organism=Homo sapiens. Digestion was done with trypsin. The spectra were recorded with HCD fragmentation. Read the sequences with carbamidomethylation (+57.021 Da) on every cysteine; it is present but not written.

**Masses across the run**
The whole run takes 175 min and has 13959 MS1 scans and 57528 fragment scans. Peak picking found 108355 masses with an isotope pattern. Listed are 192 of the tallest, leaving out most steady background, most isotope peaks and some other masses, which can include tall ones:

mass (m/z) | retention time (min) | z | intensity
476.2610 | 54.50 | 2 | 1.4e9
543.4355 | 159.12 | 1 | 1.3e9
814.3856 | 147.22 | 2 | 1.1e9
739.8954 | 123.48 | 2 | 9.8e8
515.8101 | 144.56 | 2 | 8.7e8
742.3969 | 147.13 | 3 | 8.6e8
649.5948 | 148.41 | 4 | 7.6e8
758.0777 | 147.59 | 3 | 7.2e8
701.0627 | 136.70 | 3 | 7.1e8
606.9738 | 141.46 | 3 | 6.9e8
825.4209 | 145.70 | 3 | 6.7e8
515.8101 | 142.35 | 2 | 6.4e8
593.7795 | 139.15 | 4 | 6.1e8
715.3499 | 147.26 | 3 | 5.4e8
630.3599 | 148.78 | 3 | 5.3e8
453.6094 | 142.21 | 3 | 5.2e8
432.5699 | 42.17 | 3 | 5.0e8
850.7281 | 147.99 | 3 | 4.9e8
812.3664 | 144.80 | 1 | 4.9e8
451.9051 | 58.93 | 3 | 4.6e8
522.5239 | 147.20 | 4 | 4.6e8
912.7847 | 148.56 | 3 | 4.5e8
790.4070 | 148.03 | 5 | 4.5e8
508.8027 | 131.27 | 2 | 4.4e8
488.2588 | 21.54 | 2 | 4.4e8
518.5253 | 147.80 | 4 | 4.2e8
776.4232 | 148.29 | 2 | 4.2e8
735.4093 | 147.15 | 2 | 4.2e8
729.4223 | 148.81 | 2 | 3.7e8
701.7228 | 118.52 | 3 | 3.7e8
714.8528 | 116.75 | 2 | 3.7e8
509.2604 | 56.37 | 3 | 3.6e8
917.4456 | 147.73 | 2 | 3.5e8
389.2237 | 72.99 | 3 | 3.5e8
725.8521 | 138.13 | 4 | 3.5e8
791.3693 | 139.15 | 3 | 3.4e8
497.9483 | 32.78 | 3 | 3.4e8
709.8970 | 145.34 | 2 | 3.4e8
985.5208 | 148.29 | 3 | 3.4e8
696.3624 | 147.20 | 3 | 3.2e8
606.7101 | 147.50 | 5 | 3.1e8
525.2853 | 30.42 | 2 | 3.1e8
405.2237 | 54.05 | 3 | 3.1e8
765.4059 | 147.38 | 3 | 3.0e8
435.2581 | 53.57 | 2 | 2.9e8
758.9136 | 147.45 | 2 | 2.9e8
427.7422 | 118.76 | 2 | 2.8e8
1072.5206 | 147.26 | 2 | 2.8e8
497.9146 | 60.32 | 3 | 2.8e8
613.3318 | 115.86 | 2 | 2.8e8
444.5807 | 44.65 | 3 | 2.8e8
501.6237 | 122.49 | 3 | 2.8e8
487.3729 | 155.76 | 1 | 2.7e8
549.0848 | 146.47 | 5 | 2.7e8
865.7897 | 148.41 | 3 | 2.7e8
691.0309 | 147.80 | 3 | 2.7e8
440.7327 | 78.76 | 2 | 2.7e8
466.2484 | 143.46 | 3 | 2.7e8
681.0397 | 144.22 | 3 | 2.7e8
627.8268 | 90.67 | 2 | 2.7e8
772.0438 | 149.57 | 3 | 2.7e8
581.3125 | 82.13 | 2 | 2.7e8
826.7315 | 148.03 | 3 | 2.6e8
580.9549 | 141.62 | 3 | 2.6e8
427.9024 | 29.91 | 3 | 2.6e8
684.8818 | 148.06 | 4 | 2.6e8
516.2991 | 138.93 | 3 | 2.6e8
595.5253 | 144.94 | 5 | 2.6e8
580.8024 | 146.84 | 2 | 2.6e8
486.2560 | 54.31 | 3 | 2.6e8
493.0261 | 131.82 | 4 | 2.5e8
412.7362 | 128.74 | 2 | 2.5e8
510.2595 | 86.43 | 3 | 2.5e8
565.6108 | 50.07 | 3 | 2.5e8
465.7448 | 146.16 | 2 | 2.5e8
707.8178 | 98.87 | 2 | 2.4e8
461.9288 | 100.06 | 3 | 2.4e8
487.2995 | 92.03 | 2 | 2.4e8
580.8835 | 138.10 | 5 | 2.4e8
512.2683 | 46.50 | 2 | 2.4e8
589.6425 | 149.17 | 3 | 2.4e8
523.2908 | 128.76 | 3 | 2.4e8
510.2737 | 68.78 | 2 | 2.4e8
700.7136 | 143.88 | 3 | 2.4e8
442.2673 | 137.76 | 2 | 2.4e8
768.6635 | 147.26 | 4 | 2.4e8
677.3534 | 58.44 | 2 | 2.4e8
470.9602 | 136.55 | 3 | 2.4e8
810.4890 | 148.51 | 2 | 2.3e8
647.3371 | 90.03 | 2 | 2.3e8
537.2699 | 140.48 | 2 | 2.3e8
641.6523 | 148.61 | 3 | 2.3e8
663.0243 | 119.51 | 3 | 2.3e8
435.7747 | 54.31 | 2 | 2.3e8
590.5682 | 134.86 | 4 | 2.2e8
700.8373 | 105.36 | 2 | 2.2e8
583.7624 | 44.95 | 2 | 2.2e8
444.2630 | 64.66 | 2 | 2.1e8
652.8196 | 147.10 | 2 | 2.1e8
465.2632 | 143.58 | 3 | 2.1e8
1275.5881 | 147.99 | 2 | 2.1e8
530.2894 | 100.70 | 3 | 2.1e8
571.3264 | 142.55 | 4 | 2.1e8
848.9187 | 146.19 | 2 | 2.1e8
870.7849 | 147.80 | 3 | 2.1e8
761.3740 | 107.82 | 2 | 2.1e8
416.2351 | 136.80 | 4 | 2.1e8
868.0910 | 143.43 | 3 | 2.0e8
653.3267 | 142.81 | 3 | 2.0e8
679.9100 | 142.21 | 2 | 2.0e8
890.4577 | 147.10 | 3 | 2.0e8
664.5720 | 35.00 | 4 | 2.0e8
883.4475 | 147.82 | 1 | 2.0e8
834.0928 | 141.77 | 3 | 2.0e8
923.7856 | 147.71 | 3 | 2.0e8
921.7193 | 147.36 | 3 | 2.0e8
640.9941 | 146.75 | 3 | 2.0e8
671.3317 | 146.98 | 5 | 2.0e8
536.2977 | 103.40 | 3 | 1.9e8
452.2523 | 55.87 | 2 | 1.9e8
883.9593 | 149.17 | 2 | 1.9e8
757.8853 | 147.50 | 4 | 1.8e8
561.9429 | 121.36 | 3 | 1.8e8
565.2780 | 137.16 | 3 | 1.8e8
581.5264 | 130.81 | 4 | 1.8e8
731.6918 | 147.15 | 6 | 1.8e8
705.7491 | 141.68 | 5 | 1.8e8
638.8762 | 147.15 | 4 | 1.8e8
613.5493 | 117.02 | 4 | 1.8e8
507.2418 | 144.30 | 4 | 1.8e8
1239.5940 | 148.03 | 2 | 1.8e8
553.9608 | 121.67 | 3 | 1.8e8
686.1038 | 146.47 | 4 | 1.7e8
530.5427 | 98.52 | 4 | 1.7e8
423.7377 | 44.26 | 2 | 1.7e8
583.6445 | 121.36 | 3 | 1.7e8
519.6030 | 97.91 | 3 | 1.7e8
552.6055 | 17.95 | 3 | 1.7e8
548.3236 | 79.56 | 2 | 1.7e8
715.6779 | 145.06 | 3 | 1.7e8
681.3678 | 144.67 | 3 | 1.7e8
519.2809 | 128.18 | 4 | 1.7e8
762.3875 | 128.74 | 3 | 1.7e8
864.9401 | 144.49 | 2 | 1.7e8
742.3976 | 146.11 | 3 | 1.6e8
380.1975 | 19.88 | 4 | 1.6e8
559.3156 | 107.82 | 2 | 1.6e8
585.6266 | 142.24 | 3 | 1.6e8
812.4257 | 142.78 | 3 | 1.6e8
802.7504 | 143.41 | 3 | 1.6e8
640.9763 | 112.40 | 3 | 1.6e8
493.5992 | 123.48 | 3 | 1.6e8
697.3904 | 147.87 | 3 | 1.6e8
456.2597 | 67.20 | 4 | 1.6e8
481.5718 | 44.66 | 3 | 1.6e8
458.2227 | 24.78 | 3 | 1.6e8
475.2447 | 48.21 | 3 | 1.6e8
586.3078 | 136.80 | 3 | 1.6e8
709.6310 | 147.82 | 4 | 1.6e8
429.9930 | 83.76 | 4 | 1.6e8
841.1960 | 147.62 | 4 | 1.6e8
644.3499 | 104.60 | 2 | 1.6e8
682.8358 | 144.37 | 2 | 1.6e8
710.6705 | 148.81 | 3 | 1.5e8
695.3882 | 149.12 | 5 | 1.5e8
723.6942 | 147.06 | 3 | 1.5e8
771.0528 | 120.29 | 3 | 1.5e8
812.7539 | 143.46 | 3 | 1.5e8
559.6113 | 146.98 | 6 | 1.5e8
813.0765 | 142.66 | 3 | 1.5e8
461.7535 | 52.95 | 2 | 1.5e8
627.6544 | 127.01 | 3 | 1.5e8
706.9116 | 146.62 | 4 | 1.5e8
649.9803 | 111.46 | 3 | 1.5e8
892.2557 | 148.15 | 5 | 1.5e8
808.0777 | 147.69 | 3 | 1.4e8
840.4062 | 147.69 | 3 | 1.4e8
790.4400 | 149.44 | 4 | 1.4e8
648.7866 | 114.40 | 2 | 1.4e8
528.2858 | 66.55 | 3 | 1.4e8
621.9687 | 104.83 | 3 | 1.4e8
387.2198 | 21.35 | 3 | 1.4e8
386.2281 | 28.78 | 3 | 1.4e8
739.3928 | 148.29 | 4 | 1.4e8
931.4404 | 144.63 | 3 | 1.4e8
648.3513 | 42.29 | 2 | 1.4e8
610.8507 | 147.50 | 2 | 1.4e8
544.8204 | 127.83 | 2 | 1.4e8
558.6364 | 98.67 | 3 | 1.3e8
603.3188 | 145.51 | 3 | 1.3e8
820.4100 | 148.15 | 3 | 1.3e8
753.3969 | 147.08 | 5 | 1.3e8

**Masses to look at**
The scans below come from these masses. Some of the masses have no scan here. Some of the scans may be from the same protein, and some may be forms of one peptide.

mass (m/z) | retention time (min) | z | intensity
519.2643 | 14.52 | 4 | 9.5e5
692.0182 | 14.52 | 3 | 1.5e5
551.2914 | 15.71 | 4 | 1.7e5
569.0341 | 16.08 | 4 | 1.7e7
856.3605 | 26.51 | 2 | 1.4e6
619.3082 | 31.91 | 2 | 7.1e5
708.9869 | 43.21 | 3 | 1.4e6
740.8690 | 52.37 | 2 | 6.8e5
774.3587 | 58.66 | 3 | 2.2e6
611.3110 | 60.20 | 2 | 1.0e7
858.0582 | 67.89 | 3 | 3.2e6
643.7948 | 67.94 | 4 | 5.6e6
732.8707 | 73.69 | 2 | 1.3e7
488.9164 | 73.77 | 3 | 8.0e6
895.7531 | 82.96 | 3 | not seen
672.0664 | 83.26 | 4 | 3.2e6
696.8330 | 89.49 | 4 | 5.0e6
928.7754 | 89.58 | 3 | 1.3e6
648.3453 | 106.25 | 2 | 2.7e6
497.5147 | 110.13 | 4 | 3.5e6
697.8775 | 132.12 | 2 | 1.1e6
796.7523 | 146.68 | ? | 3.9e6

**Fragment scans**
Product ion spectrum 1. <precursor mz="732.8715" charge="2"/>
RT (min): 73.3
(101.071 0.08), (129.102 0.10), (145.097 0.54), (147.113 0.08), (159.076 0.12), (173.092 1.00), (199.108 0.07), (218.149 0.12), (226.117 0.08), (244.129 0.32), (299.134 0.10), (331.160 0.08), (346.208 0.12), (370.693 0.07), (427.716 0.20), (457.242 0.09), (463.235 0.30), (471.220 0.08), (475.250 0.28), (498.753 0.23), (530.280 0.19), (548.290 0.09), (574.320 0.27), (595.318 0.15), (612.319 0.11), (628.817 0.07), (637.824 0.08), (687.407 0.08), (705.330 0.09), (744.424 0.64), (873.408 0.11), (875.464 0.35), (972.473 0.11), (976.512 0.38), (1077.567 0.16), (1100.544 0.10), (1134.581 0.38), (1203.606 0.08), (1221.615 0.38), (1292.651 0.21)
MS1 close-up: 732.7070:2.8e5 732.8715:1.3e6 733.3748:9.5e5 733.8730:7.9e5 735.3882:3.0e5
Best match: TAASGTTMGLVEQAK
Probability correct: 0.99
Alternatives: none found
Source protein: Calcium/calmodulin-dependent protein kinase type II subunit beta (CAMK2B, Q13554)
Assignments:
101.071	immonium Q
129.102	y1-H2O
145.097	a2
147.113	y1
159.076	internal AS
173.092	b2
218.149	y2
226.117	b3-H2O
244.129	b3
331.160	b4
346.208	y3
457.242	y4-H2O
471.220	b6-H2O
475.250	y4
530.280	y10-H2O++
574.320	y5
637.824	y13-H2O++
687.407	y6
744.424	y7
873.408	b10-H2O
875.464	y8
972.473	b11-H2O
976.512	y9
1077.567	y10
1134.581	y11
1203.606	y12-H2O
1221.615	y12
1292.651	y13

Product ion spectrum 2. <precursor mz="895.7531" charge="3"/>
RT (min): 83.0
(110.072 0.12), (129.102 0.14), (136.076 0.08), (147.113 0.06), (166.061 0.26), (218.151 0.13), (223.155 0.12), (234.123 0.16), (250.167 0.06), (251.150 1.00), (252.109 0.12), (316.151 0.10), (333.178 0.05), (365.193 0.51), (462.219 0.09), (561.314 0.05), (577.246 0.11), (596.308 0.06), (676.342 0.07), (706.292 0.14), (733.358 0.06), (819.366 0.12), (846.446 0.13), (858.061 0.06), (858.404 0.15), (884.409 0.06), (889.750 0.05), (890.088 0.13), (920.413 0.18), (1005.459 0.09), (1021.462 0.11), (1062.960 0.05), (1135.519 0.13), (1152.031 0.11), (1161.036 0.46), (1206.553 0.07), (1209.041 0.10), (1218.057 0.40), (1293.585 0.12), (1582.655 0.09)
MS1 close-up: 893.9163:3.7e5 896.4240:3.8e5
Best match: IHNPVDGIKESSDSANTTIEDEDAK
Probability correct: 0.99
Alternatives: none found
Source protein: Calcium/calmodulin-dependent protein kinase type II subunit beta (CAMK2B, Q13554)
Assignments:
110.072	immonium H
129.102	y1-H2O
147.113	y1
218.151	y2
223.155	a2
251.150	b2
252.109	internal HN
316.151	y3-NH3
333.178	y3
365.193	b3
462.219	y4
561.314	b5
577.246	y5
676.342	b6
706.292	y6
733.358	b7
819.366	y7
846.446	b8
858.061	y24+++
889.750	prec-H2O+++
890.088	prec-NH3+++
920.413	y8
1005.459	y19++
1021.462	y9
1062.960	y20++
1135.519	y10
1152.031	y22-H2O++
1161.036	y22++
1206.553	y11
1209.041	y23-H2O++
1218.057	y23++
1293.585	y12
1582.655	y15

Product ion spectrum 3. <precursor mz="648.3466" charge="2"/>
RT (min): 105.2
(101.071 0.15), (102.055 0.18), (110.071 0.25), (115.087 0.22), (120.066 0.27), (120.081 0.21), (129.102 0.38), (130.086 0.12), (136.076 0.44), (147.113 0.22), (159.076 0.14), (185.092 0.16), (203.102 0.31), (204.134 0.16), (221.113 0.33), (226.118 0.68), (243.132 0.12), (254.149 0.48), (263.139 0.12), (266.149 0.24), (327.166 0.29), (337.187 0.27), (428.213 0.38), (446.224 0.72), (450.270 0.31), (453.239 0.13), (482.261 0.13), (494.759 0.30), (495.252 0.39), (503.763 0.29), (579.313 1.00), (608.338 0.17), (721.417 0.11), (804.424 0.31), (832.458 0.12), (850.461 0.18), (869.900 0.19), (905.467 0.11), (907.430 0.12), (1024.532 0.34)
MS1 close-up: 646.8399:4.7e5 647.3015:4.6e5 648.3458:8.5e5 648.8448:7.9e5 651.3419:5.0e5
Best match: GTLPPAALEPQTT
Probability correct: 0.99
Alternatives: none found
Source protein: Calcium/calmodulin-dependent protein kinase type II subunit beta (CAMK2B, Q13554)
Assignments:
101.071	immonium Q
102.055	y1-H2O
120.066	y1
159.076	b2
203.102	y2-H2O
221.113	y2
254.149	b3-H2O
266.149	internal PPA
327.166	internal PQT
337.187	internal PPAA
428.213	y4-H2O
446.224	y4
450.270	internal PPAAL
482.261	internal PAALE
579.313	internal PPAALE
608.338	b7
721.417	b8
832.458	b9-H2O
850.461	b9
1024.532	y10

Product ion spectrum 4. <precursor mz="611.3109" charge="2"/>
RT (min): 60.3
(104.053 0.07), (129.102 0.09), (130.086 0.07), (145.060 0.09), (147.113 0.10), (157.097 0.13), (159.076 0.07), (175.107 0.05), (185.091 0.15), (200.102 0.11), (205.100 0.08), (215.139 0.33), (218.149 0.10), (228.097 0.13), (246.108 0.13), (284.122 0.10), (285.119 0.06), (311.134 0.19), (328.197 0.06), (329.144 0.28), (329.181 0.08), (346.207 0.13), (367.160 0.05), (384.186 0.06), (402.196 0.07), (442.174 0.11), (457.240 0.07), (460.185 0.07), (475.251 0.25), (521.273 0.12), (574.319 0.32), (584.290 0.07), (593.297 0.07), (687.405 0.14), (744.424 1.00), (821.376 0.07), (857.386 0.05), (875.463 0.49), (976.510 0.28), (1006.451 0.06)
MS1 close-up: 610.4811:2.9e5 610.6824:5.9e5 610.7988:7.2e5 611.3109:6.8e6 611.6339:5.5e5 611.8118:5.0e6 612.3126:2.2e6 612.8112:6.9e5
Relative to scan 1, this peptide measures about 243.12 Da lighter. The peaks in common include scan 1's y2, y3, y4, y5, y6, y7, y8 and y9.
Best match: SGTTMGLVEQAK
Probability correct: 0.99
Alternatives: none found
Source protein: Calcium/calmodulin-dependent protein kinase type II subunit beta (CAMK2B, Q13554)
Assignments:
104.053	immonium M
129.102	y1-H2O
130.086	y1-NH3
145.060	b2
147.113	y1
159.076	internal GT
200.102	internal QA
218.149	y2
228.097	b3-H2O
246.108	b3
328.197	y3-H2O
329.144	b4-H2O
329.181	y3-NH3
346.207	y3
457.240	y4-H2O
460.185	b5-H2O
475.251	y4
574.319	y5
687.405	y6
744.424	y7
875.463	y8
976.510	y9

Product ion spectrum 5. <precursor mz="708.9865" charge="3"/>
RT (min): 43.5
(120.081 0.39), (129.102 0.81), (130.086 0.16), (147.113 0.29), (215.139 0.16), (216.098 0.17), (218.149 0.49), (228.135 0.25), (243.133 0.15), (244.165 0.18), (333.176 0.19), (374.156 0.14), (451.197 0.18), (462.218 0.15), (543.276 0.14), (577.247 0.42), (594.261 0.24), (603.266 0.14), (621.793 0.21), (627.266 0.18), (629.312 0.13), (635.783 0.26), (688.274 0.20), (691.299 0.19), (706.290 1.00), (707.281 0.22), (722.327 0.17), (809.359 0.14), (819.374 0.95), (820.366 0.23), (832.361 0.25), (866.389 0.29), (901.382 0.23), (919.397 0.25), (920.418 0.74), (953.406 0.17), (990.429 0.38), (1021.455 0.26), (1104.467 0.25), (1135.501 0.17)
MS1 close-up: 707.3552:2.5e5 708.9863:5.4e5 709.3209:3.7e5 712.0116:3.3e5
Compared with scan 2, the neutral mass is about 560.30 Da lighter. Recurring here: that scan's y3, y4, y5, y6, y7, y8, y9 and y10.
Best match: DGIKESSDSANTTIEDEDAK
Probability correct: 0.99
Alternatives: none found
Source protein: Calcium/calmodulin-dependent protein kinase type II subunit beta (CAMK2B, Q13554)
Assignments:
129.102	y1-H2O
130.086	y1-NH3
147.113	y1
215.139	internal TI
216.098	internal NT
218.149	y2
243.133	internal IE
333.176	y3
451.197	b9-H2O++
462.218	y4
543.276	b5
577.247	y5
594.261	b12-H2O++
603.266	b12++
688.274	y6-H2O
706.290	y6
819.374	y7
832.361	b8
901.382	b9-H2O
919.397	b9
920.418	y8
990.429	b10
1021.455	y9
1104.467	b11
1135.501	y10

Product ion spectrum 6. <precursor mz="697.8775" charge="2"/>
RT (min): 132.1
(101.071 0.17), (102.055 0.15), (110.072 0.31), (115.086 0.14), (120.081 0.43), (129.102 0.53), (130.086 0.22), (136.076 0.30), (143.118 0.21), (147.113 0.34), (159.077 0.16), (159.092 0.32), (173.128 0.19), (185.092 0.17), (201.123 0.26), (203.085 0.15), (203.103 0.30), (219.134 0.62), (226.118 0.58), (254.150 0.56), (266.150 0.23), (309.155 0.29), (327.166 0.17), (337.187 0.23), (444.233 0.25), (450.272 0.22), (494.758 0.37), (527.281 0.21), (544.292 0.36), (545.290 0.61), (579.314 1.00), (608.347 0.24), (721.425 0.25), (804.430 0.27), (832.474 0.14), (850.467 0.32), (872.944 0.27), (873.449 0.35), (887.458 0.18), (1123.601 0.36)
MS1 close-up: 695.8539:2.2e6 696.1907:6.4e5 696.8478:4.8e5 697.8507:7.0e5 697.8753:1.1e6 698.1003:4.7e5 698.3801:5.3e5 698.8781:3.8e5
Relative to scan 3, the neutral mass is about 99.06 Da heavier. Recurring here: scan 3's b2, b7, b8 and b9. Moved by the same mass: scan 3's y1 to 219.134 (y2 here), y4 to 545.290 (y5 here), y10 to 1123.601 (y11 here).
Best match: GTLPPAALEPQTTV
Probability correct: 0.90
Alternatives: none found
Source protein: Calcium/calmodulin-dependent protein kinase type II subunit beta (CAMK2B, Q13554)
Assignments:
101.071	immonium Q
102.055	immonium E
159.077	b2
201.123	y2-H2O
219.134	y2
254.150	b3-H2O
266.150	internal PPA
309.155	internal PQT-H2O
327.166	internal PQT
337.187	internal PPAA
450.272	internal PPAAL
527.281	y5-H2O
545.290	y5
579.314	internal PPAALE
608.347	b7
721.425	b8
850.467	b9
1123.601	y11

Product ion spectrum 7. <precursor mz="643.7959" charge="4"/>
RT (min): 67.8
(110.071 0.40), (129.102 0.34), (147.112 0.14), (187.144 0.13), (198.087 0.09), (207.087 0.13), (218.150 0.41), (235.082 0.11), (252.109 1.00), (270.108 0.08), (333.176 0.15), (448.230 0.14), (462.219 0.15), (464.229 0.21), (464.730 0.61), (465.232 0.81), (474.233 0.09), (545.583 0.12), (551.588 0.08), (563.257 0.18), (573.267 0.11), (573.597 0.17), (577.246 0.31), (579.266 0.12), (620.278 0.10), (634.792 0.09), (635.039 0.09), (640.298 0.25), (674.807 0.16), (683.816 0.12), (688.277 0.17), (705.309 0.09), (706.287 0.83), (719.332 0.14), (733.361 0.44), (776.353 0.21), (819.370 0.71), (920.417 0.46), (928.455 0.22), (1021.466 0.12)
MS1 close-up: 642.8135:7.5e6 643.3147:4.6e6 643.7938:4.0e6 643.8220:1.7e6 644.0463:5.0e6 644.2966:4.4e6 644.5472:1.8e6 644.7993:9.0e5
Against scan 2, the neutral mass is about 113.08 Da lighter. Recurring here: that scan's y2, y3, y4, y5, y6, y7, y8 and y9. Shifted by that mass: scan 2's b3 to 252.109 (b2 here), b5 to 448.230 (b4 here), b6 to 563.257 (b5 here), b7 to 620.278 (b6 here), b8 to 733.361 (b7 here).
Best match: HNPVDGIKESSDSANTTIEDEDAK
Probability correct: 0.99
Alternatives: none found
Source protein: Calcium/calmodulin-dependent protein kinase type II subunit beta (CAMK2B, Q13554)
Assignments:
110.071	immonium H
129.102	y1-H2O
147.112	y1
218.150	y2
235.082	b2-NH3
252.109	b2
333.176	y3
448.230	b4
462.219	y4
551.588	b16+++
563.257	b5
577.246	y5
620.278	b6
640.298	b12++
674.807	b13-H2O++
683.816	b13++
688.277	y6-H2O
706.287	y6
719.332	b14++
733.361	b7
776.353	b15++
819.370	y7
920.417	y8
1021.466	y9

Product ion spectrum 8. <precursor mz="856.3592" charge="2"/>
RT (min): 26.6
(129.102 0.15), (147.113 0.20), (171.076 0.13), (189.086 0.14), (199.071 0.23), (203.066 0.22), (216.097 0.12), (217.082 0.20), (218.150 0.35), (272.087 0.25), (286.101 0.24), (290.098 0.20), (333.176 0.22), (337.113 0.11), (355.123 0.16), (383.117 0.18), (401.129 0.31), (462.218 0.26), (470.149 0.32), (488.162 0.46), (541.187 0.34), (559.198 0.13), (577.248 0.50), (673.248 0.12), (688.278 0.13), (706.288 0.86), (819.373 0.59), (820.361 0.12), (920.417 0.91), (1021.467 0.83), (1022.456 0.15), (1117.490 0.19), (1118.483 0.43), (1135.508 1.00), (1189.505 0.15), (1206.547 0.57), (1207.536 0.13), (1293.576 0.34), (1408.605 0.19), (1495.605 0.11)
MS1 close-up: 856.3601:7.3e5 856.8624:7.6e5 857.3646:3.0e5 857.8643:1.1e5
Against scan 5, this peptide measures about 413.23 Da lighter. The peaks in common include that scan's y3, y4, y5, y6, y7, y8, y9 and y10.
Best match: ESSDSANTTIEDEDAK
Probability correct: 0.99
Alternatives: none found
Source protein: Calcium/calmodulin-dependent protein kinase type II subunit beta (CAMK2B, Q13554)
Assignments:
129.102	y1-H2O
147.113	y1
189.086	a2
199.071	b2-H2O
203.066	internal SD
216.097	internal NT
217.082	b2
218.150	y2
272.087	internal SSD-H2O
286.101	b3-H2O
290.098	internal SSD
333.176	y3
401.129	b4-H2O
462.218	y4
488.162	b5-H2O
559.198	b6-H2O
577.248	y5
688.278	y6-H2O
706.288	y6
819.373	y7
920.417	y8
1021.467	y9
1117.490	y10-H2O
1118.483	y10-NH3
1135.508	y10
1206.547	y11
1293.576	y12
1408.605	y13

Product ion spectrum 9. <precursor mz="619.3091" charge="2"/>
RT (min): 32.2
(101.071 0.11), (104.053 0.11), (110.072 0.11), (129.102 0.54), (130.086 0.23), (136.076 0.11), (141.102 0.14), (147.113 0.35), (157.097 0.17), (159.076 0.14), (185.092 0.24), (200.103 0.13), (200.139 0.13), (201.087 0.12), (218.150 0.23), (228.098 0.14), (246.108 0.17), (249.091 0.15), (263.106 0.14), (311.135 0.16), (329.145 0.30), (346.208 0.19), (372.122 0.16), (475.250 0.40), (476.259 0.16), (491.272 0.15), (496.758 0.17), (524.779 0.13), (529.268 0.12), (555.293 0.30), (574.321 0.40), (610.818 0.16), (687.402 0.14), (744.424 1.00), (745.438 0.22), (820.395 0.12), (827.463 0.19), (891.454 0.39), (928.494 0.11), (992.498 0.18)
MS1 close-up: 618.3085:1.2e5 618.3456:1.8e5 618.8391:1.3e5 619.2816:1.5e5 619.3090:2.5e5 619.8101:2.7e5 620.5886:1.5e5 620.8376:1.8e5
Relative to scan 4, the neutral mass is about 16.00 Da heavier. The peaks in common include scan 4's b3, y1, y2, y3, y4, y5, y6 and y7. Moved by the same mass: scan 4's y8 to 891.454, y9 to 992.498.
Best match: SGTTM(ox)GLVEQAK
Probability correct: 0.99
Alternatives: none found
Source protein: Calcium/calmodulin-dependent protein kinase type II subunit beta (CAMK2B, Q13554)
Assignments:
101.071	immonium Q
104.053	immonium M
129.102	y1-H2O
130.086	y1-NH3
147.113	y1
159.076	internal GT
200.103	internal QA
200.139	y2-H2O
218.150	y2
228.098	b3-H2O
246.108	b3
249.091	internal TM(ox)
329.145	b4-H2O
346.208	y3
475.250	y4
496.758	y9++
574.321	y5
687.402	y6
744.424	y7
827.463	y8-CH4SO
891.454	y8
992.498	y9

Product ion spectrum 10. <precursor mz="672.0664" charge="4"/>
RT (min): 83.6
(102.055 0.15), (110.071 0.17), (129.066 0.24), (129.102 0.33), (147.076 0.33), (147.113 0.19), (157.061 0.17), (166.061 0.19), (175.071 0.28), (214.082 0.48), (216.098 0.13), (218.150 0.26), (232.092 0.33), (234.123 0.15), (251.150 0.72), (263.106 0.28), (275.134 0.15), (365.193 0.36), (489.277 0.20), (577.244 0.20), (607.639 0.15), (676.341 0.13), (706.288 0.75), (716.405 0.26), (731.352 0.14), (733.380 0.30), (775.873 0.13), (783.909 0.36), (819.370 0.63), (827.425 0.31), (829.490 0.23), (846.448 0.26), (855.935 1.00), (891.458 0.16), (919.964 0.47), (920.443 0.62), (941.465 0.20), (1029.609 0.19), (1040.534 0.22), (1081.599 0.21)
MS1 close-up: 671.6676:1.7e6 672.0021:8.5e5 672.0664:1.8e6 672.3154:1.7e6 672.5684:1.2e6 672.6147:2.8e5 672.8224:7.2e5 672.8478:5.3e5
The same neutral mass as scan 2, in a different charge state. Recurring here: that scan's b3, b6, b8, y1, y2, y5, y6 and y7.
Best match: IHNPVDGIKESSDSANTTIEDEDAK
Probability correct: 0.90
Alternatives: none found
Source protein: Calcium/calmodulin-dependent protein kinase type II subunit beta (CAMK2B, Q13554)
Assignments:
102.055	immonium E
110.071	immonium H
129.102	y1-H2O
147.113	y1
218.150	y2
251.150	b2
365.193	b3
577.244	y5
676.341	b6
706.288	y6
731.352	b14-H2O++
775.873	b15++
819.370	y7
846.448	b8

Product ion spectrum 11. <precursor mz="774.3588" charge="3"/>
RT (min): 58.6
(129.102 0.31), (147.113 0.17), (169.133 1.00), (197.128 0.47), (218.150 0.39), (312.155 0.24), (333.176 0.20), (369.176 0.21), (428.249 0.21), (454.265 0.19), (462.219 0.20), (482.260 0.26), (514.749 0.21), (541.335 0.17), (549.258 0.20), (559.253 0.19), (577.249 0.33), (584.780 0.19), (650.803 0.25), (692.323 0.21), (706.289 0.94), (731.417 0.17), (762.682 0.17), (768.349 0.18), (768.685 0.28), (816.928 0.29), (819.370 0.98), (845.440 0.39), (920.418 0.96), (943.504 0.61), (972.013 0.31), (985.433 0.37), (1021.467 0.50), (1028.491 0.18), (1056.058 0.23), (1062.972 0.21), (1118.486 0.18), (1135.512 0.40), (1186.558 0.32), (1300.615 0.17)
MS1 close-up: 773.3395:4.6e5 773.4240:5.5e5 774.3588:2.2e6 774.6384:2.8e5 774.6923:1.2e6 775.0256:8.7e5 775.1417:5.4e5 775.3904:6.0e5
Compared with scan 5, this peptide measures about 196.12 Da heavier. Recurring here: scan 5's y3, y4, y5, y6, y7, y8, y9 and y10. Moved by the same mass: that scan's b8 to 1028.491 (b10 here), b10 to 1186.558 (b12 here).
Best match: PVDGIKESSDSANTTIEDEDAK
Probability correct: 0.99
Alternatives: none found
Source protein: Calcium/calmodulin-dependent protein kinase type II subunit beta (CAMK2B, Q13554)
Assignments:
129.102	y1-H2O
147.113	y1
169.133	a2
197.128	b2
218.150	y2
312.155	b3
333.176	y3
369.176	b4
428.249	internal GIKE
454.265	a5
462.219	y4
482.260	b5
514.749	b10++
549.258	b11-H2O++
559.253	y10-H2O++
577.249	y5
584.780	b12-H2O++
650.803	b13++
692.323	b14-H2O++
706.289	y6
768.349	prec-H2O+++
768.685	prec-NH3+++
819.370	y7
920.418	y8
1021.467	y9
1028.491	b10
1062.972	y20++
1118.486	y10-NH3
1135.512	y10
1186.558	b12

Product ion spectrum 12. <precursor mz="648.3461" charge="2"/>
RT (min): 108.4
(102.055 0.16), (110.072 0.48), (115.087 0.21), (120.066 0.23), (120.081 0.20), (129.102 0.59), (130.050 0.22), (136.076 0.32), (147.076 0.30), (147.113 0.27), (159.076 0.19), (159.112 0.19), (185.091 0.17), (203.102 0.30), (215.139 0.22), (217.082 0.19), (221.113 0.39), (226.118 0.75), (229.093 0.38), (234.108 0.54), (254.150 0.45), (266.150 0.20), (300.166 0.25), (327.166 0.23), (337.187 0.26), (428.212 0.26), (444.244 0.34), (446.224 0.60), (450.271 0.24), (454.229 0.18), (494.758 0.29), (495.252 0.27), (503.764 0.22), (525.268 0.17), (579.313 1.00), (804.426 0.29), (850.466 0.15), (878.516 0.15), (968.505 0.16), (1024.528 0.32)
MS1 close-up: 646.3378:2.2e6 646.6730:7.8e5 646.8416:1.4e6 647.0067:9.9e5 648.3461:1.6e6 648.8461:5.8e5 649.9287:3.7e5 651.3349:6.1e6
The same precursor as scan 3, but 3 min later. Recurring here: that scan's b2, b9, y1, y2, y4 and y10.
Best match: GTLPPAALEPQTT
Probability correct: 0.90
Alternatives: none found
Source protein: Calcium/calmodulin-dependent protein kinase type II subunit beta (CAMK2B, Q13554)
Assignments:
102.055	y1-H2O
120.066	y1
159.076	b2
203.102	y2-H2O
221.113	y2
254.150	b3-H2O
266.150	internal PPA
327.166	internal PQT
337.187	internal PPAA
428.212	y4-H2O
446.224	y4
450.271	internal PPAAL
579.313	internal PPAALE
850.466	b9
1024.528	y10

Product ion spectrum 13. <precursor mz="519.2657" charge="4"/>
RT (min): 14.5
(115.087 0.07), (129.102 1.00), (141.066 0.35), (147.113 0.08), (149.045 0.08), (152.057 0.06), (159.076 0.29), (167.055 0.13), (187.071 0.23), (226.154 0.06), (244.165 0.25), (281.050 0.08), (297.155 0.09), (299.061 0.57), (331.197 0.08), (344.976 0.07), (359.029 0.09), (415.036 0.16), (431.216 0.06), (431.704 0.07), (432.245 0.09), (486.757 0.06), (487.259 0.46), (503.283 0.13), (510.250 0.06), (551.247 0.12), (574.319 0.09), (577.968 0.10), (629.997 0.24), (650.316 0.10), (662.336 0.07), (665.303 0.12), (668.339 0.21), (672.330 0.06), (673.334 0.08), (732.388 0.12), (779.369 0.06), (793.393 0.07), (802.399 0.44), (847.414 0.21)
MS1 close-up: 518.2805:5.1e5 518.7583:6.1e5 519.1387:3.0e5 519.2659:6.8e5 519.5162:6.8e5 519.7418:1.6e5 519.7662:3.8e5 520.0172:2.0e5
Best match: ADGVKPQTNSTKN(deam)SAAATSPK
Probability correct: 0.95
Alternatives: none found
Source protein: Calcium/calmodulin-dependent protein kinase type II subunit beta (CAMK2B, Q13554)
Assignments:
129.102	y1-H2O
147.113	y1
159.076	a2
187.071	b2
226.154	y2-H2O
244.165	y2
331.197	y3
432.245	y4
503.283	y5
574.319	y6
577.968	y17+++
629.997	y19+++
668.339	y20+++
732.388	y8
793.393	y16-H2O++
802.399	y16++
847.414	y9

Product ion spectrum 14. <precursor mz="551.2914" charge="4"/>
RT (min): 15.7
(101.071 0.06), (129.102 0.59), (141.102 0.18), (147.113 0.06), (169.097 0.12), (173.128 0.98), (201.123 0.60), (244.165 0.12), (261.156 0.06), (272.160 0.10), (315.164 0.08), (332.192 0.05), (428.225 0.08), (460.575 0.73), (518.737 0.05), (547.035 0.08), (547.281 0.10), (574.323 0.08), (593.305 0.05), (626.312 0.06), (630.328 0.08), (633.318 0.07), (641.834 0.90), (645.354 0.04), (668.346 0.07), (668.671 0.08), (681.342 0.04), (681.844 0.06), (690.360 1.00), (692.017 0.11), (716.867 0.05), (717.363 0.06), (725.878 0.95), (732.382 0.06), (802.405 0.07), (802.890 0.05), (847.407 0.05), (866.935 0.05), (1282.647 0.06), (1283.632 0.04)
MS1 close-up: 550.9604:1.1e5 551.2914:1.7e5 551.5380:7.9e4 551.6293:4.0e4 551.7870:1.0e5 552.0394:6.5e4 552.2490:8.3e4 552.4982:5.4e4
Against scan 13, this peptide measures about 128.10 Da heavier. Shared peaks include that scan's y1, y2, y6, y8, y9, y16++ and y20+++.
Best match: KADGVKPQTNSTKN(deam)SAAATSPK
Probability correct: 0.50
Alternatives: KADGVKPQTNSTKNSAAATSPK via the M+1 peak - 0.25; KADGVKPQTN(deam)STKNSAAATSPK - 0.10
Source protein: Calcium/calmodulin-dependent protein kinase type II subunit beta (CAMK2B, Q13554)
Assignments for the first candidate:
101.071	immonium Q
129.102	y1-H2O
147.113	y1
244.165	y2
315.164	b3
547.035	prec-NH3++++
547.281	prec-NH3++++ iso1
574.323	y6
645.354	y7
668.346	y20+++
681.342	y14-NH3++
681.844	y14-NH3++ iso1
692.017	y21+++
732.382	y8
802.405	y16++
847.407	y9

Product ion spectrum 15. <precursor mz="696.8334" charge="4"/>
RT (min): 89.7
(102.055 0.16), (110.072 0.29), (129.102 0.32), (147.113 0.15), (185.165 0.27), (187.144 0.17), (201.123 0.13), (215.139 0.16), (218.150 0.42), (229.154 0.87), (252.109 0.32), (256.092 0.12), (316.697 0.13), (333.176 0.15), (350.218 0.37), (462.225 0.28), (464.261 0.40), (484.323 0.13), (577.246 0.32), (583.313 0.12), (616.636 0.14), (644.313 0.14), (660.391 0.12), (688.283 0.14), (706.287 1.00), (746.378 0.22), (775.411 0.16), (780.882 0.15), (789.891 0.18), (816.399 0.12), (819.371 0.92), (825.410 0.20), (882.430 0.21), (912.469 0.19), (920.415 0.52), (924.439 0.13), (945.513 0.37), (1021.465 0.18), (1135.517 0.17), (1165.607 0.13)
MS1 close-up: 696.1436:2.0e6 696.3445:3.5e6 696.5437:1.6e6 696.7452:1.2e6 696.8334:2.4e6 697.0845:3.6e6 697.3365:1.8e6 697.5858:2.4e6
Against scan 2, the neutral mass is about 99.07 Da heavier. Shared peaks include scan 2's y2, y3, y5, y6, y7, y8, y9 and y10. Moved by the same mass: scan 2's b2 to 350.218 (b3 here), b3 to 464.261 (b4 here), b6 to 775.411 (b7 here), b8 to 945.513 (b9 here).
Best match: VIHNPVDGIKESSDSANTTIEDEDAK
Probability correct: 0.99
Alternatives: none found
Source protein: Calcium/calmodulin-dependent protein kinase type II subunit beta (CAMK2B, Q13554)
Assignments:
102.055	immonium E
110.072	immonium H
129.102	y1-H2O
147.113	y1
185.165	a2
187.144	internal TI-CO
201.123	y2-NH3
215.139	internal TI
218.150	y2
252.109	internal HN
333.176	y3
350.218	b3
464.261	b4
577.246	y5
688.283	y6-H2O
706.287	y6
746.378	b14++
775.411	b7
780.882	b15-H2O++
789.891	b15++
816.399	b16-H2O++
819.371	y7
825.410	b16++
882.430	b17++
920.415	y8
924.439	b18-NH3++
945.513	b9
1021.465	y9
1135.517	y10

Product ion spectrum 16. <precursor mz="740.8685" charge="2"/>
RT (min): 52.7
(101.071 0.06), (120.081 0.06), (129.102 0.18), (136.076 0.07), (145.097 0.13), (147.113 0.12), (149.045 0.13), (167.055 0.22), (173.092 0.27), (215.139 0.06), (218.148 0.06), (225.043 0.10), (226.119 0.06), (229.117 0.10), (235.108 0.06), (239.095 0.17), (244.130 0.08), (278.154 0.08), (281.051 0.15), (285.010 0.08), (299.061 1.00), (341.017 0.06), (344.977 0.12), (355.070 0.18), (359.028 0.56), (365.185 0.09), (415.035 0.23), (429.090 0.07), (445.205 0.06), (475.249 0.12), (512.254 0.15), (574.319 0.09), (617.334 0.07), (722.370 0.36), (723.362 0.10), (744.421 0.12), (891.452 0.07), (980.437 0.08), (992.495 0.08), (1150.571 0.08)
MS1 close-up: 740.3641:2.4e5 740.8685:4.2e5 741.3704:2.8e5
Relative to scan 1, this peptide measures about 15.99 Da heavier. The peaks in common include that scan's b2, b3, y1, y2, y4, y5 and y7. Shifted by that mass: scan 1's y8 to 891.452, y9 to 992.495, y11 to 1150.571.
Best match: TAASGTTM(ox)GLVEQAK
Probability correct: 0.99
Alternatives: none found
Source protein: Calcium/calmodulin-dependent protein kinase type II subunit beta (CAMK2B, Q13554)
Assignments:
101.071	immonium Q
129.102	y1-H2O
145.097	a2
147.113	y1
173.092	b2
218.148	y2
226.119	b3-H2O
244.130	b3
475.249	y4
574.319	y5
744.421	y7
891.452	y8
992.495	y9
1150.571	y11

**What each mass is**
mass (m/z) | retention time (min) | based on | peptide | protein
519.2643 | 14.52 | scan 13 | ADGVKPQTNSTKN(deam)SAAATSPK | CAMK2B
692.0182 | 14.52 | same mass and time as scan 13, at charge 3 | ADGVKPQTNSTKN(deam)SAAATSPK | CAMK2B
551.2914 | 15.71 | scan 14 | KADGVKPQTNSTKN(deam)SAAATSPK (modification uncertain) | CAMK2B
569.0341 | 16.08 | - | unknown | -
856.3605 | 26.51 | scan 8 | ESSDSANTTIEDEDAK | CAMK2B
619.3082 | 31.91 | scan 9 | SGTTM(ox)GLVEQAK | CAMK2B
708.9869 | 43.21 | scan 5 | DGIKESSDSANTTIEDEDAK | CAMK2B
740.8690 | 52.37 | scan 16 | TAASGTTM(ox)GLVEQAK | CAMK2B
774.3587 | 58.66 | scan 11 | PVDGIKESSDSANTTIEDEDAK | CAMK2B
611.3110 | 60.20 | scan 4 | SGTTMGLVEQAK | CAMK2B
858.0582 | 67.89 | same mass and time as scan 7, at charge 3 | HNPVDGIKESSDSANTTIEDEDAK | CAMK2B
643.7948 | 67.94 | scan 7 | HNPVDGIKESSDSANTTIEDEDAK | CAMK2B
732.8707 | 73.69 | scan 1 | TAASGTTMGLVEQAK | CAMK2B
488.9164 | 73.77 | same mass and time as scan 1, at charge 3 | TAASGTTMGLVEQAK | CAMK2B
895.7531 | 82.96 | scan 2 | IHNPVDGIKESSDSANTTIEDEDAK | CAMK2B
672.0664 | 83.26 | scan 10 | IHNPVDGIKESSDSANTTIEDEDAK | CAMK2B
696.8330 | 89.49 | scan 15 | VIHNPVDGIKESSDSANTTIEDEDAK | CAMK2B
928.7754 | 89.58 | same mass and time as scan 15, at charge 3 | VIHNPVDGIKESSDSANTTIEDEDAK | CAMK2B
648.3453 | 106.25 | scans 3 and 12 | GTLPPAALEPQTT | CAMK2B
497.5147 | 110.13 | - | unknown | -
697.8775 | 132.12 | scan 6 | GTLPPAALEPQTTV | CAMK2B
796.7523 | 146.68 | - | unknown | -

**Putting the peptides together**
- Scans 1, 2, 3, 4, 5, 6, 7, 8, 9, 10, 11, 12, 13, 14, 15 and 16: 12 peptides of Calcium/calmodulin-dependent protein kinase type II subunit beta (CAMK2B, Q13554). These scans cover residues 328-342 and 348-408 of its 666 residues.